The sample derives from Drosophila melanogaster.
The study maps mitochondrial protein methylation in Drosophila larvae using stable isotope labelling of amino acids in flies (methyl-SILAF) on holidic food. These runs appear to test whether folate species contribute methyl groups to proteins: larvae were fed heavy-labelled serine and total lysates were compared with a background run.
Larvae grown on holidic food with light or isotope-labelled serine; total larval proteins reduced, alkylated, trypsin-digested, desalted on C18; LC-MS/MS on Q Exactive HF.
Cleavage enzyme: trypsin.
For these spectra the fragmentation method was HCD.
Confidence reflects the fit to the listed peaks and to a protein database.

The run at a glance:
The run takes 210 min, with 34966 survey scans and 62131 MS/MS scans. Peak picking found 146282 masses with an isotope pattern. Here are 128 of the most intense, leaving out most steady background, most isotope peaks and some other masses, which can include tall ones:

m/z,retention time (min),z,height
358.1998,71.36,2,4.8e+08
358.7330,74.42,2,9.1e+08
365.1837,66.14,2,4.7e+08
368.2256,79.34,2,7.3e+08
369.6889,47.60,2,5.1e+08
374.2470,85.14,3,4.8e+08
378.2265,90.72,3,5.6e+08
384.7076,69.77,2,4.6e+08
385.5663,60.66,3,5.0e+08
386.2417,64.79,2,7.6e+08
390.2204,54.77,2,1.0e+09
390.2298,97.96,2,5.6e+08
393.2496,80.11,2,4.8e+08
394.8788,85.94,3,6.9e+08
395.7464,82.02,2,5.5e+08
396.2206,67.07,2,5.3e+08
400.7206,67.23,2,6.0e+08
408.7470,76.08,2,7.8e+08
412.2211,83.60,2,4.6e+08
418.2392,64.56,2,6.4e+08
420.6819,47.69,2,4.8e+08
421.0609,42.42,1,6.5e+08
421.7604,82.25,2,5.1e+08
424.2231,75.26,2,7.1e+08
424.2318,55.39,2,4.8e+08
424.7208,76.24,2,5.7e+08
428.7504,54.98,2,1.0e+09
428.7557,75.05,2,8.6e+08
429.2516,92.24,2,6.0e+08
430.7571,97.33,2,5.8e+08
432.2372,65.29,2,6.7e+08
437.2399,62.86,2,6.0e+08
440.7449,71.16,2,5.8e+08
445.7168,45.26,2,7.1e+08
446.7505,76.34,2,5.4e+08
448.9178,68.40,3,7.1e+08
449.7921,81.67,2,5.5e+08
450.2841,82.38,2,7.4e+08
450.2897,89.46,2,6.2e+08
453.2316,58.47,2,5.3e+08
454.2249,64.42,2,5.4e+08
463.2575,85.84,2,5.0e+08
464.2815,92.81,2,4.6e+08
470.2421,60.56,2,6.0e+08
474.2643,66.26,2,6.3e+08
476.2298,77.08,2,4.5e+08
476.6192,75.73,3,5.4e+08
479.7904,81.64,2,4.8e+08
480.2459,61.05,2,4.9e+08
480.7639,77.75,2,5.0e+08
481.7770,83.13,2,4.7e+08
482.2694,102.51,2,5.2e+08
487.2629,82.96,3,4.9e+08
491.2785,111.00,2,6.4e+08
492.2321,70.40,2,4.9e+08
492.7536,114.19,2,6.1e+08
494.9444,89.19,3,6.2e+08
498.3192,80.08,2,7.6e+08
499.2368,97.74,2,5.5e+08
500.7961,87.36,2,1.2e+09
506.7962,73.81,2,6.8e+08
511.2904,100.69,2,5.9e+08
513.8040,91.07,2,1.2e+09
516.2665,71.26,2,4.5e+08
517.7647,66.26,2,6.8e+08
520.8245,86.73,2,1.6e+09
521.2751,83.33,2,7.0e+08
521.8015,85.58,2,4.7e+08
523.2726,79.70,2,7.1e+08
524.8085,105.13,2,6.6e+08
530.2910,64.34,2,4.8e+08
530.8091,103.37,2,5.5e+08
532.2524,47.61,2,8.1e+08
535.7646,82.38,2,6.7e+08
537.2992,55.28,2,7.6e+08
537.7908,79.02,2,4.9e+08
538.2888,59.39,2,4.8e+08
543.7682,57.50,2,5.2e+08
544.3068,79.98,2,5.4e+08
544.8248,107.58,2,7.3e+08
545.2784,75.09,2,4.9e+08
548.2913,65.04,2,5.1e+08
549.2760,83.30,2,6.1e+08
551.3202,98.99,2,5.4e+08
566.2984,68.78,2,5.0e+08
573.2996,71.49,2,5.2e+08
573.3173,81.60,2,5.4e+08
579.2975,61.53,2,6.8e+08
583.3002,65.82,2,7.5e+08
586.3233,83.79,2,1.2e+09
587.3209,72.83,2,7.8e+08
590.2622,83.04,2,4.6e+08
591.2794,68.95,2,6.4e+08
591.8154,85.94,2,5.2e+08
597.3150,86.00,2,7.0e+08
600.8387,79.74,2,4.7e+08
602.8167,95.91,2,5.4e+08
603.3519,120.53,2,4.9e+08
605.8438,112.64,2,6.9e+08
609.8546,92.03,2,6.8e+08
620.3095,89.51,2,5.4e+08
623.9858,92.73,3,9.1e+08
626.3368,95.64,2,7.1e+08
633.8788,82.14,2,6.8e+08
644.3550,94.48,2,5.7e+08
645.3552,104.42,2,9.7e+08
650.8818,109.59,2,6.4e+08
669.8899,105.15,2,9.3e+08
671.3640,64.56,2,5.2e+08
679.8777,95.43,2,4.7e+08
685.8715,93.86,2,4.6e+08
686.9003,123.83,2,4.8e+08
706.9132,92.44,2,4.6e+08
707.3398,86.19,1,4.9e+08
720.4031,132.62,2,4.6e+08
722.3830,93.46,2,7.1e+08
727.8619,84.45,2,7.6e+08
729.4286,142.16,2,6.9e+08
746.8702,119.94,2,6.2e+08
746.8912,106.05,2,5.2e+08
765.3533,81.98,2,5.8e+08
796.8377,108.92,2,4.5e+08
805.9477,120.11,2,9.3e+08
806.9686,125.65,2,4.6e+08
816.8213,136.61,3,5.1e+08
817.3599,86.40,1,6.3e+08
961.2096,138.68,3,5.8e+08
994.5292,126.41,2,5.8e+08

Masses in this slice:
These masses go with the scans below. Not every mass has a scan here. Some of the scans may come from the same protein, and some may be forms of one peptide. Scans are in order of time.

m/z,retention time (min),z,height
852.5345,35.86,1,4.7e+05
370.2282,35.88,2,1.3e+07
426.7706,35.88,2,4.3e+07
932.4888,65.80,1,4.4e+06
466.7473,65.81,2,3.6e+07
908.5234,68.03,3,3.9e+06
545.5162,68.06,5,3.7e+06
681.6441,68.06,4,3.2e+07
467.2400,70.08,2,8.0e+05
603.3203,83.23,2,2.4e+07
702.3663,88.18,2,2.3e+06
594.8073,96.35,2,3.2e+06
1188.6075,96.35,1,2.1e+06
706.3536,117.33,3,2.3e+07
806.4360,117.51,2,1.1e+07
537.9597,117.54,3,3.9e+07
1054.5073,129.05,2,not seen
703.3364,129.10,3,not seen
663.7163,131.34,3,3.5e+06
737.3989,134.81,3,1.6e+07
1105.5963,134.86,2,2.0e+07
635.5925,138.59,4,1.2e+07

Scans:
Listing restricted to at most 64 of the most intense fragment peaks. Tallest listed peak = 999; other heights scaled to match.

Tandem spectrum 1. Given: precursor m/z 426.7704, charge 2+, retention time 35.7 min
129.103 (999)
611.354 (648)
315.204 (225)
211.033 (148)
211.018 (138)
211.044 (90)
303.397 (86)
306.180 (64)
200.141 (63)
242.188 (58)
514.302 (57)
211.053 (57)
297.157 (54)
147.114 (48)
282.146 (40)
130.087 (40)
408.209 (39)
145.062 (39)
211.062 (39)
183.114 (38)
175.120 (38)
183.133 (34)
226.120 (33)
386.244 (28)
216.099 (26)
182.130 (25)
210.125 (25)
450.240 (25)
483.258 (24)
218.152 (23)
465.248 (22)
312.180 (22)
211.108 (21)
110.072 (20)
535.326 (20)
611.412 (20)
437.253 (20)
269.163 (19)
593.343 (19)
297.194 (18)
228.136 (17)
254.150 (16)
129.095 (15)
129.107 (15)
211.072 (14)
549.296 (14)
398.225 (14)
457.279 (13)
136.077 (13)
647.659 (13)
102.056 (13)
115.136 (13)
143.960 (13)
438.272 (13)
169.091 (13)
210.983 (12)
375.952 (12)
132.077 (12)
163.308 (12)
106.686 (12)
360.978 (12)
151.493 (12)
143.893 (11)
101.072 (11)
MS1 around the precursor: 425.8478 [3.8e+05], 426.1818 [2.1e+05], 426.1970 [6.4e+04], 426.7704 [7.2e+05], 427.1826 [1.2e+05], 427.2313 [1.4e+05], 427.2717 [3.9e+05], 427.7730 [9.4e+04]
Assigned peaks: {"y1-H2O": 129.103, "y1-NH3": 130.087, "y1": 147.114, "y2-H2O": 200.141, "y2": 218.152, "PGA internal": 226.120, "b2": 242.188, "PGAA internal": 297.157, "y3-H2O": 297.194, "y7^2+": 306.180, "y3": 315.204, "y4": 386.244, "y5": 457.279, "PGAAPA internal": 465.248, "y6": 514.302, "y7": 611.354}
Sequences that fit:
1. IKPGAAPAK: 99%

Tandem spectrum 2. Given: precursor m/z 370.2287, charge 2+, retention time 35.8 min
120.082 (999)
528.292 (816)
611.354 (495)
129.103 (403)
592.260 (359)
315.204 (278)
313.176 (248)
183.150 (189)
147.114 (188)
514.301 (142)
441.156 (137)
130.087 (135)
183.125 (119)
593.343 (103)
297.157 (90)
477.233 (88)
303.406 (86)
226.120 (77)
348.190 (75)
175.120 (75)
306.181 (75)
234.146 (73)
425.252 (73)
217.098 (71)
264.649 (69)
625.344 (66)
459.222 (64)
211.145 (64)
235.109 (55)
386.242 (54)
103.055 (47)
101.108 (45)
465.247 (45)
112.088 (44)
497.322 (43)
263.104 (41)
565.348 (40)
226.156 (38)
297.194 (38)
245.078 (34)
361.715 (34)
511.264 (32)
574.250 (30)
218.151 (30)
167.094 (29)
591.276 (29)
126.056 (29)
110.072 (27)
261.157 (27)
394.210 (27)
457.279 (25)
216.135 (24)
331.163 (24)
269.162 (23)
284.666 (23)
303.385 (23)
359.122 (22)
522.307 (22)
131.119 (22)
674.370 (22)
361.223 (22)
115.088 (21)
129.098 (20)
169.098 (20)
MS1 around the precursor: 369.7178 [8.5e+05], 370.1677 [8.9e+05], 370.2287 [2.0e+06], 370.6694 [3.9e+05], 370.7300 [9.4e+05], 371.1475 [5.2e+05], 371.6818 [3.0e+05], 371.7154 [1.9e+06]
Compared with scan 1, this peptide measures about 113.08 Da lighter. The two peak together, so the shorter may have broken off the longer in the ion source. Recurring here: scan 1's y1, y2, y3, y4, y5, y6, y7 and y7^2+.
Assigned peaks: {"a1": 101.108, "y1-H2O": 129.103, "y1-NH3": 130.087, "y1": 147.114, "b4-NH3^2+": 169.098, "y2": 218.151, "PGA internal": 226.120, "b2": 226.156, "PGAA internal": 297.157, "y3-H2O": 297.194, "y7^2+": 306.181, "y3": 315.204, "precursor-H2O^2+": 361.223, "precursor-NH3^2+": 361.715, "y4": 386.242, "PGAAP internal": 394.210, "b5": 425.252, "y5": 457.279, "PGAAPA internal": 465.247, "y6": 514.301, "b6": 522.307, "a7": 565.348, "b7": 593.343, "y7": 611.354}
Sequences that fit:
1. KPGAAPAK: 99%

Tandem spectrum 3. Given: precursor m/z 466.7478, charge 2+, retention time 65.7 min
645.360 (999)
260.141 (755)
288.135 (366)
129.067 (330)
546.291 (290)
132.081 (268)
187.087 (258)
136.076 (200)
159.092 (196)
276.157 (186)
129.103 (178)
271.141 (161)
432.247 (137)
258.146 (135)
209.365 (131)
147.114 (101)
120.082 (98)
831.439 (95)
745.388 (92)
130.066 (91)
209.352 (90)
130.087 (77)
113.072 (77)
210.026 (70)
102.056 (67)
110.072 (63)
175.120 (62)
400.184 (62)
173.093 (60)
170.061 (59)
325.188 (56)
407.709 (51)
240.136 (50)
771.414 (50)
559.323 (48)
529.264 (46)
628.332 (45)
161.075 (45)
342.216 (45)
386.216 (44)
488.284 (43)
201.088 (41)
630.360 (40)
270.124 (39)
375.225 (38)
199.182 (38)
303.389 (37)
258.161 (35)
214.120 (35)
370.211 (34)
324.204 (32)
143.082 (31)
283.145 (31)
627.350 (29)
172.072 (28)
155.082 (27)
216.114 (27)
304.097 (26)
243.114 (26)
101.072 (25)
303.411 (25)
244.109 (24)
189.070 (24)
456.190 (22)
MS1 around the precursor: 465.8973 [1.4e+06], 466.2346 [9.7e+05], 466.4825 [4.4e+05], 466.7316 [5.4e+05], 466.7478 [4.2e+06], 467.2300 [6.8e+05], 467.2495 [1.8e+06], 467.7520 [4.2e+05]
Assigned peaks: {"imm E": 102.056, "y1-H2O": 129.103, "y1-NH3": 130.087, "y1": 147.114, "imm W": 159.092, "NG internal": 172.072, "VN internal": 214.120, "y2-H2O": 258.146, "a2": 260.141, "b2-H2O": 270.124, "VNG internal": 271.141, "y2": 276.157, "b2": 288.135, "VNGV internal": 370.211, "y3": 375.225, "NGVE internal": 400.184, "y7-NH3^2+": 407.709, "y4": 432.247, "y5-NH3": 529.264, "y5": 546.291, "y6-H2O": 627.350, "y6-NH3": 628.332, "y6": 645.360, "y7": 831.439}
Sequences that fit:
1. TWVNGVEK: 99%

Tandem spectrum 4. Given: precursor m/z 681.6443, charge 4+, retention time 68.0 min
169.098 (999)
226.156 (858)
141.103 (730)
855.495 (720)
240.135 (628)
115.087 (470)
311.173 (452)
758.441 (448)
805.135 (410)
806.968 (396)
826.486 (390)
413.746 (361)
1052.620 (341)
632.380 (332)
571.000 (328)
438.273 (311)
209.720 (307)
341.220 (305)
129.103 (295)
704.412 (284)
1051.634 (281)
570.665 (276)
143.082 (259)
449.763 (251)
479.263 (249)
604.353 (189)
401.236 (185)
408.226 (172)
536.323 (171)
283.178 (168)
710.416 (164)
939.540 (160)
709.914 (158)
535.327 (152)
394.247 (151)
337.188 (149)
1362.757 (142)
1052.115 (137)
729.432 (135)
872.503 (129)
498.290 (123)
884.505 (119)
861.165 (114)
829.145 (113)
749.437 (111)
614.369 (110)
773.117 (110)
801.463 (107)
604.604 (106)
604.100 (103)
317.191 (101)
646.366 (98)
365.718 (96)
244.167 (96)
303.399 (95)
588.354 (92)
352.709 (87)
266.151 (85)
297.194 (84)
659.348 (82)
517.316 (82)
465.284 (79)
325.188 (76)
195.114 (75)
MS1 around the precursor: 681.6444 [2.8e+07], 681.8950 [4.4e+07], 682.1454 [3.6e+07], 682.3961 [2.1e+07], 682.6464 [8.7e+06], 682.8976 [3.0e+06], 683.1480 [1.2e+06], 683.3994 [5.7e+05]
Assigned peaks: {"a2": 115.087, "y1-H2O": 129.103, "AP-CO internal": 141.103, "b2": 143.082, "AP internal": 169.098, "PP internal": 195.114, "y2-H2O": 226.156, "b3": 240.135, "y2": 244.167, "PAP internal": 266.151, "a4": 283.178, "APK internal": 297.194, "b4": 311.173, "APAP internal": 337.188, "y3": 341.220, "APKP internal": 394.247, "b5": 408.226, "y8^2+": 413.746, "y4": 438.273, "b6": 479.263, "PKPPP internal": 517.316, "y5": 535.327, "PAAAPK internal": 536.323, "y18^3+": 570.665, "y18^3+ isotope": 571.000, "PKPAPP internal": 588.354, "PKPPPP internal": 614.369, "y6": 632.380, "y15^2+": 709.914, "y15^2+ isotope": 710.416, "y7": 729.432, "y16^2+": 758.441, "y26^3+": 805.135, "y17^2+": 806.968, "y8": 826.486, "y18^2+": 855.495, "y28^3+": 861.165, "y20^2+": 939.540, "y10": 1051.634, "y22^2+": 1052.115, "y22^2+ isotope": 1052.620}
Sequences that fit:
1. AAPAPAAAPKPAPPPPAAGAPKPPPPPPPK: 99%

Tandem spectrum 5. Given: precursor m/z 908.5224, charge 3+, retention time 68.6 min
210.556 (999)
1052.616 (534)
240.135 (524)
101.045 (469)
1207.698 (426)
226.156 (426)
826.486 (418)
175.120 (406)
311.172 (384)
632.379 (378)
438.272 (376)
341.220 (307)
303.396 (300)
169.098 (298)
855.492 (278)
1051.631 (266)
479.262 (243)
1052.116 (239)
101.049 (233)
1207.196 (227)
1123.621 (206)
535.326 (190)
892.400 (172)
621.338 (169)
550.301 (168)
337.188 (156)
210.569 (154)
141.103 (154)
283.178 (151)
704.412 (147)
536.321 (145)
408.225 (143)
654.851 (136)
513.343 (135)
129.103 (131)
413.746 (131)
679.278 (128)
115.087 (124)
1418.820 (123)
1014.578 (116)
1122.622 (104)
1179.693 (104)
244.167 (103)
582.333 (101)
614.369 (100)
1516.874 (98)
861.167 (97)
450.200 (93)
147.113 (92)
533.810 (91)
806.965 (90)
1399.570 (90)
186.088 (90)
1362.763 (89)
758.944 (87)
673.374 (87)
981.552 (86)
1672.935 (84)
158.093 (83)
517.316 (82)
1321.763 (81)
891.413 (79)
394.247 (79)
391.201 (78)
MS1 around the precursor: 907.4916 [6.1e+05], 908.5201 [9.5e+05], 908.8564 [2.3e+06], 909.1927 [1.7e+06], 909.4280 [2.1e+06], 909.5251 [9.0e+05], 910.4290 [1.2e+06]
Same neutral mass as scan 4, in a different charge state. The peaks in common include that scan's y6, y8, y8^2+, y10, y17^2+, y18^2+, y22^2+ and y28^3+.
Assigned peaks: {"a2": 115.087, "y1-H2O": 129.103, "AP-CO internal": 141.103, "y1": 147.113, "AP internal": 169.098, "y2-H2O": 226.156, "b3": 240.135, "y2": 244.167, "a4": 283.178, "b4": 311.172, "APAP internal": 337.188, "y3": 341.220, "APKP internal": 394.247, "b5": 408.225, "y8^2+": 413.746, "y4": 438.272, "b6": 479.262, "PKPPP internal": 517.316, "y5": 535.326, "PAAAPK internal": 536.321, "b7": 550.301, "PKPPPP internal": 614.369, "b8": 621.338, "y6": 632.379, "y17^2+": 806.965, "y8": 826.486, "y18^2+": 855.492, "y28^3+": 861.167, "b12": 1014.578, "y10": 1051.631, "y22^2+": 1052.116, "y22^2+ isotope": 1052.616, "y12": 1179.693, "y26^2+": 1207.196, "y26^2+ isotope": 1207.698, "y14": 1321.763, "y15": 1418.820, "b20": 1672.935}
Sequences that fit:
1. AAPAPAAAPKPAPPPPAAGAPKPPPPPPPK: 98%

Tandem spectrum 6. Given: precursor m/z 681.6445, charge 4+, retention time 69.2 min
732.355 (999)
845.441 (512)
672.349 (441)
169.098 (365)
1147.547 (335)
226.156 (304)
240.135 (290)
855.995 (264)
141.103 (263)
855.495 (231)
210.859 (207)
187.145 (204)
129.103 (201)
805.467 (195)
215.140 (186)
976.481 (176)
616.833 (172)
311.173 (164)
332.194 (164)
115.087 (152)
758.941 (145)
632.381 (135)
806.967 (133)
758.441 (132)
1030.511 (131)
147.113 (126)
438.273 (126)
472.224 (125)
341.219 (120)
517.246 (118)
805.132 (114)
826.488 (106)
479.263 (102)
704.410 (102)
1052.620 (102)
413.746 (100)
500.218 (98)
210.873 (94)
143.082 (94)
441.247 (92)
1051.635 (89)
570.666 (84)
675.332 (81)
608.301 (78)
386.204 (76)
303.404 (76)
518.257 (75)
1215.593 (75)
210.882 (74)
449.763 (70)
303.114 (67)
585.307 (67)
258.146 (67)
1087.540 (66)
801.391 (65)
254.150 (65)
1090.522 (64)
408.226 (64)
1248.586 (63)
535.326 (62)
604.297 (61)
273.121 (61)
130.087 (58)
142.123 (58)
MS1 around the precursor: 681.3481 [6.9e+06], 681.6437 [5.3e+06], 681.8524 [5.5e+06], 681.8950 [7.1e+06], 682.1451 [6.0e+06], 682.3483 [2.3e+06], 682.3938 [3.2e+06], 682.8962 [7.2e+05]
Same precursor as scan 4. Shared peaks include that scan's y8, y8^2+, y10, y16^2+, y17^2+, y18^2+, y18^3+ and y26^3+.
Assigned peaks: {"a2": 115.087, "y1-H2O": 129.103, "y1-NH3": 130.087, "b2": 143.082, "y1": 147.113, "y2-H2O": 226.156, "b3": 240.135, "b4": 311.173, "y3": 341.219, "b5": 408.226, "y8^2+": 413.746, "y4": 438.273, "b6": 479.263, "y5": 535.326, "y18^3+": 570.666, "y6": 632.381, "y16^2+": 758.441, "y16^2+ isotope": 758.941, "y26^3+": 805.132, "y26^3+ isotope": 805.467, "y17^2+": 806.967, "y8": 826.488, "y18^2+": 855.495, "y18^2+ isotope": 855.995, "y10": 1051.635}
Sequences that fit:
1. AAPAPAAAPKPAPPPPAAGAPKPPPPPPPK: 99%

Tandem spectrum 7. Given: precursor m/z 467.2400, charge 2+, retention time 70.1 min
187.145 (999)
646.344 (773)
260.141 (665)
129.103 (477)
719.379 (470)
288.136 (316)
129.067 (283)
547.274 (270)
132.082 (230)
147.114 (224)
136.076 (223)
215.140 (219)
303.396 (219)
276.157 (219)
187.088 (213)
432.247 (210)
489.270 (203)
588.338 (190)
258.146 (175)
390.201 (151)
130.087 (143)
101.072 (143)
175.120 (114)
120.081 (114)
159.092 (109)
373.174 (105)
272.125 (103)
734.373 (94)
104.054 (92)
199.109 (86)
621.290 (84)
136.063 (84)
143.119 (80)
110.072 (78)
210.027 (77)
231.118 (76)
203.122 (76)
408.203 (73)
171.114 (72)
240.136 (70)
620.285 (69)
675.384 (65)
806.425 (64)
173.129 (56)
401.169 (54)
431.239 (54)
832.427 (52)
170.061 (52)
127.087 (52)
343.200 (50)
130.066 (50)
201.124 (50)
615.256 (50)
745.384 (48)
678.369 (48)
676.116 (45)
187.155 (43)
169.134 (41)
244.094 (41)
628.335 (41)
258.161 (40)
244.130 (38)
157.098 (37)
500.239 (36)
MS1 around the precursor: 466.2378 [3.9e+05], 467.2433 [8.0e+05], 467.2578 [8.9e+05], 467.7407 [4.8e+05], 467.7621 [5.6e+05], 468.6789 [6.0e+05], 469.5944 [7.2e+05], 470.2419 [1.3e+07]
Relative to scan 3, the neutral mass is about 0.98 Da heavier. The peaks in common include scan 3's b2, y1, y2 and y4. Shifted by that mass: that scan's y5 to 547.274, y6 to 646.344, y7 to 832.427.
Assigned peaks: {"y1-H2O": 129.103, "y1-NH3": 130.087, "y1": 147.114, "imm W": 159.092, "y2-H2O": 258.146, "a2": 260.141, "VN(deam)G internal": 272.125, "y2": 276.157, "b2": 288.136, "N(deam)GVE internal": 401.169, "y7-NH3^2+": 408.203, "y4": 432.247, "y5": 547.274, "y6-H2O": 628.335, "y6": 646.344, "y7": 832.427}
Sequences that fit:
1. TWVN(deam)GVEK: 99%

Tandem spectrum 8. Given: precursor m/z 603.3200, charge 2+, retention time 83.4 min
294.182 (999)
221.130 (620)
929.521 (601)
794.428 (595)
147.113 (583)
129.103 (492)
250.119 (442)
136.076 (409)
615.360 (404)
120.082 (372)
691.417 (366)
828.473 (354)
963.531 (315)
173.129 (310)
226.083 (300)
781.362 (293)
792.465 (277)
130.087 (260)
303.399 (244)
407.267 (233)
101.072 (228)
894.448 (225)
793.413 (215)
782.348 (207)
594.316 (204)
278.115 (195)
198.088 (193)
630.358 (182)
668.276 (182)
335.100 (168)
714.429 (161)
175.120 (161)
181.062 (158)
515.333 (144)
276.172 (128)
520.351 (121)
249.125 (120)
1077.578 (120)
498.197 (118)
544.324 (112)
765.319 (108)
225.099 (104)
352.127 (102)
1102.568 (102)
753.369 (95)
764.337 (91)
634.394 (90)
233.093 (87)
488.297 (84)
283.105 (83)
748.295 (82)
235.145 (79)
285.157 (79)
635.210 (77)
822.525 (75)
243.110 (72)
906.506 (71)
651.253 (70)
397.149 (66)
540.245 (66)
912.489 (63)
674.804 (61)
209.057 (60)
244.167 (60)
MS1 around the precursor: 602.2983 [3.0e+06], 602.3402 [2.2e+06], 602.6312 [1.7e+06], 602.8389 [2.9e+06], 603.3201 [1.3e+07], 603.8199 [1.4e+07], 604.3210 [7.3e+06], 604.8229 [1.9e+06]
Assigned peaks: {"a1": 101.072, "imm F": 120.082, "y1-H2O": 129.103, "y1-NH3": 130.087, "y1": 147.113, "b2-H2O": 225.099, "b2-NH3": 226.083, "b2": 243.110, "y2-H2O": 276.172, "b3-NH3": 283.105, "GNL internal": 285.157, "y2": 294.182, "b4-NH3": 397.149, "y3": 407.267, "b5-NH3": 498.197, "y4": 520.351, "precursor-H2O^2+": 594.316, "y5": 634.394, "b7-H2O": 668.276, "y6": 691.417, "b8-H2O": 781.362, "b8-NH3": 782.348, "y7": 792.465, "b9-H2O": 894.448, "y8": 906.506, "y9": 963.531, "y10": 1077.578}
Sequences that fit:
1. QNGNTGNLIFK: 99%

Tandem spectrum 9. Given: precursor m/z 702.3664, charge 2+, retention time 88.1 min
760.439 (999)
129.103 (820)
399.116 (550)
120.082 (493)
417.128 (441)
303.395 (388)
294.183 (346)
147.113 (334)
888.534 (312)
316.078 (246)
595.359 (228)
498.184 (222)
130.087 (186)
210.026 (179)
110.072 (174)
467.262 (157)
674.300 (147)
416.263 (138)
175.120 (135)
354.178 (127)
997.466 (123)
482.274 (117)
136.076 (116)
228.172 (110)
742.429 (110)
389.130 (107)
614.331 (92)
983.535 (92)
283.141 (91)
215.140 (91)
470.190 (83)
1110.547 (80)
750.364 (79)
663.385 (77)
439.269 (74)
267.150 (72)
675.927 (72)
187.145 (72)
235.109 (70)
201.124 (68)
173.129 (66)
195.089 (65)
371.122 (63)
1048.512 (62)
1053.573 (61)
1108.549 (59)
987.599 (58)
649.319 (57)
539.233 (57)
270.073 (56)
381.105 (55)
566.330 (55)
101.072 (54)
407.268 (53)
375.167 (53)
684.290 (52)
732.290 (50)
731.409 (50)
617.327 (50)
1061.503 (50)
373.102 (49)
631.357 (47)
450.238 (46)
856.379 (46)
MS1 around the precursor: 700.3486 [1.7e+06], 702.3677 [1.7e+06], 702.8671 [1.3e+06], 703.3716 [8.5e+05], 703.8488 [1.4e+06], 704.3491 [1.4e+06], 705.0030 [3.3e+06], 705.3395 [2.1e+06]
Assigned peaks: {"imm Q": 101.072, "imm F": 120.082, "y1-H2O": 129.103, "y1-NH3": 130.087, "y1": 147.113, "TV-CO internal": 173.129, "TV internal": 201.124, "VK internal": 228.172, "PGQ internal": 283.141, "y2": 294.183, "b3": 316.078, "PGQA internal": 354.178, "a4": 389.130, "b4-H2O": 399.116, "y3": 407.268, "b4": 417.128, "PGQAL internal": 467.262, "b5-H2O": 498.184, "PGQALF internal": 614.331, "y6": 663.385, "y7": 760.439, "y8": 888.534, "y9": 987.599, "b10": 997.466, "b11": 1110.547}
Sequences that fit:
1. (fo)-DGDTVKPGQALFK: 90%

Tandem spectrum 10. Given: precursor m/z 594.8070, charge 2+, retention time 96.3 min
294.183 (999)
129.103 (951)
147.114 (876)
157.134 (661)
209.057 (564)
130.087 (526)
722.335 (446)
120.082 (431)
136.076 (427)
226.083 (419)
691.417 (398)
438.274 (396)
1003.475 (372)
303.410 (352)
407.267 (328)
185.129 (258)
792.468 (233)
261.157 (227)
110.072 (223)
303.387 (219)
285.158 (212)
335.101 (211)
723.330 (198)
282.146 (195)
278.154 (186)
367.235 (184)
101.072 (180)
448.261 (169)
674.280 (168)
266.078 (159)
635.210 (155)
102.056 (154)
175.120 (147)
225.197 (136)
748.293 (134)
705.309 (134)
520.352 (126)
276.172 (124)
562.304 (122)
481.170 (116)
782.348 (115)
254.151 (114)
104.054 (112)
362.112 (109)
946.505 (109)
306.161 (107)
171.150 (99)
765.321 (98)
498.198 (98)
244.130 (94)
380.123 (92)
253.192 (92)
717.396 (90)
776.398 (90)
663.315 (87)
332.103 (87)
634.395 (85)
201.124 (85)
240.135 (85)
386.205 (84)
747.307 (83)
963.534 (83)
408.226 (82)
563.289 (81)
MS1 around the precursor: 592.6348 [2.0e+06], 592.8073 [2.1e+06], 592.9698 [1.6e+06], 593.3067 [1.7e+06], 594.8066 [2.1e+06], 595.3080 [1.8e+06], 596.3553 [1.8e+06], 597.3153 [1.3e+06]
Against scan 8, this peptide measures about 17.03 Da lighter. Recurring here: scan 8's y1, y2, y3, y4, y5, y6, y7 and y9. Moved by the same mass: scan 8's b2 to 226.083.
Assigned peaks: {"imm Q": 101.072, "imm F": 120.082, "y1-H2O": 129.103, "y1-NH3": 130.087, "y1": 147.114, "b2-NH3": 209.057, "b2": 226.083, "b3-NH3": 266.078, "y2-H2O": 276.172, "GNL internal": 285.158, "y2": 294.183, "b4-NH3": 380.123, "TGNL internal": 386.205, "y3": 407.267, "b5-NH3": 481.170, "b5": 498.198, "y4": 520.352, "y5": 634.395, "y6": 691.417, "b8-NH3": 765.321, "b8": 782.348, "y7": 792.468, "y9-NH3": 946.505, "y9": 963.534}
Sequences that fit:
1. (pyro)-QNGNTGNLIFK: 99%

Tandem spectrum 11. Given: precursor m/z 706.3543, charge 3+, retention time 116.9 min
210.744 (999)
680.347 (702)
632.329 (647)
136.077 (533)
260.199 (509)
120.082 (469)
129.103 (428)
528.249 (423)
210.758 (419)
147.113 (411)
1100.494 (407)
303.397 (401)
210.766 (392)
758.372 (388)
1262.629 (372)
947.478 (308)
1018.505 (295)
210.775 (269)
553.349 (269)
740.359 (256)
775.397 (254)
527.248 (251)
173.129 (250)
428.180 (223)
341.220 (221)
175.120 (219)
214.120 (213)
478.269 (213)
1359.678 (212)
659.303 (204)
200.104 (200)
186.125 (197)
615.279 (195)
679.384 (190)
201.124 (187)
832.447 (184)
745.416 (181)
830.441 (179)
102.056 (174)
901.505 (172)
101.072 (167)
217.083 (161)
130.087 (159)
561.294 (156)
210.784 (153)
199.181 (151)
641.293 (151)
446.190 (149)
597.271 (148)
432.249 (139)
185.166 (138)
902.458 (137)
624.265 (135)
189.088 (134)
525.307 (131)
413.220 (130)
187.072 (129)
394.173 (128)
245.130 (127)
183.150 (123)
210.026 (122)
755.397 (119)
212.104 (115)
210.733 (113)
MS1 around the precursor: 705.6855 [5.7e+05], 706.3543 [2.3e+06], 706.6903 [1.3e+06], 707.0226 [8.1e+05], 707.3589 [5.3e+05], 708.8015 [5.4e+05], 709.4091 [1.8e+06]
Assigned peaks: {"imm Q": 101.072, "imm E": 102.056, "imm F": 120.082, "y1-H2O": 129.103, "y1-NH3": 130.087, "y1": 147.113, "TV-CO internal": 173.129, "VN-CO internal": 186.125, "AD internal": 187.072, "a2": 189.088, "TV internal": 201.124, "VN internal": 214.120, "b2": 217.083, "PF internal": 245.130, "y2": 260.199, "PPFA internal": 413.220, "b4-H2O": 428.180, "y4": 432.249, "b4": 446.190, "b5-H2O": 527.248, "PPFAD internal": 528.249, "y5": 561.294, "PPFADS internal": 615.279, "y6": 632.329, "b6-H2O": 641.293, "b6": 659.303, "y13^2+": 680.347, "b7-H2O": 740.359, "y7": 745.416, "b7": 758.372, "y8": 832.447, "y9": 947.478, "y10": 1018.505, "y12": 1262.629, "y13": 1359.678}
Sequences that fit:
1. SEQTVNVPPFADSIAEGDIK: 99%

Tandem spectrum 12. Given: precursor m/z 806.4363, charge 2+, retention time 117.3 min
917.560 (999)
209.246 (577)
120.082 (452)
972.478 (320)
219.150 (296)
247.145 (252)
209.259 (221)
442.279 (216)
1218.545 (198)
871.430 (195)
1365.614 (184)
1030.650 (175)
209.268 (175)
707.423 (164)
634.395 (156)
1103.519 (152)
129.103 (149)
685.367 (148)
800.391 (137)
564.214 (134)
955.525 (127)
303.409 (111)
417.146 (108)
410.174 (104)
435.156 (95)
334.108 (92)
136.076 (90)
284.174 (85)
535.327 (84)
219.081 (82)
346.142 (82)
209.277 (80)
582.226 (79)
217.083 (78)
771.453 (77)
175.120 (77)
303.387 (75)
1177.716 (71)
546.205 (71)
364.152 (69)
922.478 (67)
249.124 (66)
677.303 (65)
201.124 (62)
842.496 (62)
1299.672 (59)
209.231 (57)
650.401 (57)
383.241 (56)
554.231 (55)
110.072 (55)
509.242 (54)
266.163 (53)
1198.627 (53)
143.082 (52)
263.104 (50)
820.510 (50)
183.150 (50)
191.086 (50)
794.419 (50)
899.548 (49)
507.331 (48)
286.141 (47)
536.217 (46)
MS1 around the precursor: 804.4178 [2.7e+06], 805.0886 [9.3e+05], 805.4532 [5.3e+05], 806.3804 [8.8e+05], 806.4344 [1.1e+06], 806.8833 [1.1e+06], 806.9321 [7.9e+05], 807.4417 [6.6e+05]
Assigned peaks: {"imm H": 110.072, "imm F": 120.082, "y1-H2O": 129.103, "a2": 191.086, "b2": 219.081, "y2-H2O": 266.163, "y2": 284.174, "b3": 334.108, "DTF-H2O internal": 346.142, "DTF internal": 364.152, "y3": 383.241, "b4-H2O": 417.146, "b4": 435.156, "PLGPAV internal": 535.327, "a5": 554.231, "b5-H2O": 564.214, "b5": 582.226, "y6": 650.401, "b6-H2O": 677.303, "y7": 707.423, "y8": 820.510, "y9": 917.560, "y10": 1030.650, "y11": 1177.716}
Sequences that fit:
1. SMDTFLPLGPAVVHK: 99%
Apparently also in the isolation window: VFFDMTADNEPLGR (2+), giving y1 175.120, b2 247.145, y4 442.279, b4 509.242, y6 685.367, y7 800.391, y8 871.430, y9 972.478, y10 1103.519, y11 1218.545, y12 1365.614

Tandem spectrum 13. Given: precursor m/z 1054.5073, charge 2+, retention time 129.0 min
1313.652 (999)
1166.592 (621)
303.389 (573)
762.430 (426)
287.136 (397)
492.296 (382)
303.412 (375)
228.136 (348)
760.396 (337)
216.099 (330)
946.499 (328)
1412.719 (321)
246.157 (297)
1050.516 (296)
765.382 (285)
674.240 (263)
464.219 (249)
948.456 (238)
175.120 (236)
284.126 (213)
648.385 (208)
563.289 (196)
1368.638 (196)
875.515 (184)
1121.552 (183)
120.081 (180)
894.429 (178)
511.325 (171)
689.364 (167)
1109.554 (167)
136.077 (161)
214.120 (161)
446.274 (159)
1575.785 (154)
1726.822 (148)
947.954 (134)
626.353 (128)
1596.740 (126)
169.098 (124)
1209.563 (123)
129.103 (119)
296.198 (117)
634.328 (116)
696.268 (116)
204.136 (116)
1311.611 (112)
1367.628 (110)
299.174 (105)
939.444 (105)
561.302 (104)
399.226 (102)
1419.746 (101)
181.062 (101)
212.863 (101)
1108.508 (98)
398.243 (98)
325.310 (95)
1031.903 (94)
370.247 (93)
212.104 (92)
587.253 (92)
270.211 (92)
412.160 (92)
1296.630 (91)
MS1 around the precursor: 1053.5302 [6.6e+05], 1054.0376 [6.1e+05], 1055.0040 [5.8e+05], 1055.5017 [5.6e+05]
Assigned peaks: {"imm F": 120.081, "imm Y": 136.077, "y1": 175.120, "b2": 216.099, "y2": 246.157, "b3": 287.136, "VAQ internal": 299.174, "y4": 446.274, "y5": 561.302, "y6": 689.364, "b6": 696.268, "y7": 760.396, "y9": 946.499, "y10": 1109.554, "y11": 1166.592, "y12-NH3": 1296.630, "y12": 1313.652, "y13": 1412.719, "y14": 1575.785}
Sequences that fit:
1. SQAMDYVFGYSVAQDISAR: 90%

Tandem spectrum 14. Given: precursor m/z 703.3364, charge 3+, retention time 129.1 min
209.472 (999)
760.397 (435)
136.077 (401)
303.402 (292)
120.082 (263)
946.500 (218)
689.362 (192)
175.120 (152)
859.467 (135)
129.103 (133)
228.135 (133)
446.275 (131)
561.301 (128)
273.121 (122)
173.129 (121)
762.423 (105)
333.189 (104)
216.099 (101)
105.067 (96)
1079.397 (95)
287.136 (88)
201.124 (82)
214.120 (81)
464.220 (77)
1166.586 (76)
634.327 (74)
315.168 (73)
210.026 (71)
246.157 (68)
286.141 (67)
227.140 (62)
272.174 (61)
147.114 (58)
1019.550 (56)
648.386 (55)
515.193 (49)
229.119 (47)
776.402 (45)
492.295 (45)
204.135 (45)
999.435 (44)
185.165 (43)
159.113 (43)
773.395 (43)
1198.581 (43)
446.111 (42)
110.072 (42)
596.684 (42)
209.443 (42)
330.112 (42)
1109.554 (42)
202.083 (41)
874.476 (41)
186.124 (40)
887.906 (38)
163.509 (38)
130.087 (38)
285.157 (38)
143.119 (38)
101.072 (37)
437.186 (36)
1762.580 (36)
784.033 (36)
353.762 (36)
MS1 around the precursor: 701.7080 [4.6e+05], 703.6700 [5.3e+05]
Same neutral mass as scan 13, at another charge and at about the same time. The peaks in common include scan 13's y2, y4, y5, y6, y7, y9, y10 and y11.
Assigned peaks: {"imm Q": 101.072, "imm F": 120.082, "imm Y": 136.077, "y1": 175.120, "b2": 216.099, "y2": 246.157, "b3": 287.136, "y3": 333.189, "y4": 446.275, "b5-H2O": 515.193, "y5": 561.301, "y6": 689.362, "y7": 760.397, "y8": 859.467, "y9": 946.500, "b9": 999.435, "y10": 1109.554, "y11": 1166.586}
Sequences that fit:
1. SQAMDYVFGYSVAQDISAR: 99%

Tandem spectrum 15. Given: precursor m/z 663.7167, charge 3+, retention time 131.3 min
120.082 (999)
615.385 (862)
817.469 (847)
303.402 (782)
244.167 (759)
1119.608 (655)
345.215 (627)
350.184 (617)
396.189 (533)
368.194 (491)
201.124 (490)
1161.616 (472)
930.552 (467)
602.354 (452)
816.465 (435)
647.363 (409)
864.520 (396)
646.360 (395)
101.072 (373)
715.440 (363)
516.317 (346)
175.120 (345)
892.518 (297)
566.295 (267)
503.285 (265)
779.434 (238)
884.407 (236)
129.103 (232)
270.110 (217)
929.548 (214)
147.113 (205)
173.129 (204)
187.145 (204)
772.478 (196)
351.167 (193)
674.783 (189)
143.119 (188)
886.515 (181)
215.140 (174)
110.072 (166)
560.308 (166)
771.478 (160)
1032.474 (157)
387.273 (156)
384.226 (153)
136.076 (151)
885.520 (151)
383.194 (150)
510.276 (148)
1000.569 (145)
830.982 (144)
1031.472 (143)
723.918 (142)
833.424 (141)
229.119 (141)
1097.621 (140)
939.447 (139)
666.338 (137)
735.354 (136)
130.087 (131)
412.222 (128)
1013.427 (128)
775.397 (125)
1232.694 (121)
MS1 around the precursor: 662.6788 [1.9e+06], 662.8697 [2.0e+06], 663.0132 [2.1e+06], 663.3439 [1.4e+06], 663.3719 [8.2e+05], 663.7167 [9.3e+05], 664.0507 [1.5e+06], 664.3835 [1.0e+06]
Assigned peaks: nothing assigned
Sequences that fit: not identified

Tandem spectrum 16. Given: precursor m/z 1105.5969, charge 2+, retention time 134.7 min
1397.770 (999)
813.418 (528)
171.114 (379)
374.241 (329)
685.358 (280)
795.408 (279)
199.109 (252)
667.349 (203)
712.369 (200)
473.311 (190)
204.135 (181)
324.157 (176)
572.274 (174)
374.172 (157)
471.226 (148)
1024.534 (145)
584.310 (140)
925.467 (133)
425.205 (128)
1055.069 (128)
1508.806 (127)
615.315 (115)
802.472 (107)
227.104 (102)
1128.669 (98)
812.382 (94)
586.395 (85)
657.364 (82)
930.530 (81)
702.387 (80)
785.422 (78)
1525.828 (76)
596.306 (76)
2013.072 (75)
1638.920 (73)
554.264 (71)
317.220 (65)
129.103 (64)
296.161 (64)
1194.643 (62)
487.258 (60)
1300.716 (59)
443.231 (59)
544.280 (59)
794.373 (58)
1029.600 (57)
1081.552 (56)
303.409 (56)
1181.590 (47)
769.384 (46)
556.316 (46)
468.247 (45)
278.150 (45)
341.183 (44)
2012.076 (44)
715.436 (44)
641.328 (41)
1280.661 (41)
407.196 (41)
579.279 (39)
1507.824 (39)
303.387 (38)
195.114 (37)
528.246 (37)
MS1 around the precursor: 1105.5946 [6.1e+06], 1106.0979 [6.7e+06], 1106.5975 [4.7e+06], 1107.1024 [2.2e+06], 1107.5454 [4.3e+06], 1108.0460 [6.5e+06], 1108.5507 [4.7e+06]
Assigned peaks: {"y1-H2O": 129.103, "a2": 171.114, "PP internal": 195.114, "b2": 199.109, "y2": 204.135, "PE internal": 227.104, "b3-H2O": 278.150, "b3": 296.161, "y3": 317.220, "PPE internal": 324.157, "PEF internal": 374.172, "y4": 374.241, "b4-H2O": 407.196, "b4": 425.205, "PGDVV internal": 468.247, "PPEF internal": 471.226, "y5": 473.311, "PEFL internal": 487.258, "a5": 544.280, "b5-H2O": 554.264, "b5": 572.274, "PPEFL internal": 584.310, "y6": 586.395, "PGDVVQ internal": 596.306, "PEFLQ internal": 615.315, "a6": 657.364, "b6-H2O": 667.349, "b6": 685.358, "PPEFLQ internal": 712.369, "y7": 715.436, "a7": 785.422, "b7-H2O": 795.408, "y8": 802.472, "b7": 813.418, "y9": 930.530, "y10": 1029.600, "y20^2+": 1055.069, "y11": 1128.669, "b11": 1181.590, "b12": 1280.661, "y13": 1300.716, "y14": 1397.770, "y15-H2O": 1507.824, "y15-NH3": 1508.806, "y15": 1525.828, "y16": 1638.920, "y19": 2012.076, "y19 isotope": 2013.072}
Sequences that fit:
1. TPPEFLQPGDVVQSEIVGLGK: 99%

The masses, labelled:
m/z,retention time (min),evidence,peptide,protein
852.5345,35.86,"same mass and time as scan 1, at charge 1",IKPGAAPAK,Dlst
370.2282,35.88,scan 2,KPGAAPAK,Dlst
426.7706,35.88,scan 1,IKPGAAPAK,Dlst
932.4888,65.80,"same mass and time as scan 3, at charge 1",TWVNGVEK,GH23390p (Q95SI7)
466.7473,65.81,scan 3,TWVNGVEK,GH23390p (Q95SI7)
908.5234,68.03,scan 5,AAPAPAAAPKPAPPPPAAGAPKPPPPPPPK,Dlst
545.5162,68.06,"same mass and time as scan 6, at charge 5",AAPAPAAAPKPAPPPPAAGAPKPPPPPPPK,Dlst
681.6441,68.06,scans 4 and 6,AAPAPAAAPKPAPPPPAAGAPKPPPPPPPK,Dlst
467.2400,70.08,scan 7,TWVN(deam)GVEK,GH23390p (Q95SI7)
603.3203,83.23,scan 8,QNGNTGNLIFK,GH23390p (Q95SI7)
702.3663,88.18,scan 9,(fo)-DGDTVKPGQALFK,Dlst
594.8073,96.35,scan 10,(pyro)-QNGNTGNLIFK,GH23390p (Q95SI7)
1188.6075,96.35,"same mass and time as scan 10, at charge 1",(pyro)-QNGNTGNLIFK,GH23390p (Q95SI7)
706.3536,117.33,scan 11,SEQTVNVPPFADSIAEGDIK,Dlst
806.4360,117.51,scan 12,SMDTFLPLGPAVVHK,GH23390p (Q95SI7)
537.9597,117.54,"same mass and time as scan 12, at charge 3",SMDTFLPLGPAVVHK,GH23390p (Q95SI7)
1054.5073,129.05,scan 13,SQAMDYVFGYSVAQDISAR,GH23390p (Q95SI7)
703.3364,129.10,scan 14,SQAMDYVFGYSVAQDISAR,GH23390p (Q95SI7)
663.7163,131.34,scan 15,unknown,-
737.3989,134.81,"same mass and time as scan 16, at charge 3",TPPEFLQPGDVVQSEIVGLGK,GH23390p (Q95SI7)
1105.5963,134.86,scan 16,TPPEFLQPGDVVQSEIVGLGK,GH23390p (Q95SI7)
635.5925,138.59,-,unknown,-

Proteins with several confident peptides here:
- Scans 1, 2, 4, 5, 6, 9 and 11: 5 peptides of Dihydrolipoyllysine-residue succinyltransferase component of 2-oxoglutarate dehydrogenase complex, mitochondrial (Dlst, Q9VGQ1). These scans cover residues 75-94, 136-157 and 172-201 of its 468 residues.
- Scans 3, 7, 8, 10, 12, 13, 14 and 16: 5 peptides of GH23390p (Dmel\CG6028, Q95SI7). These scans cover residues 153-171, 187-201, 214-232 and 265-285 of its 293 residues.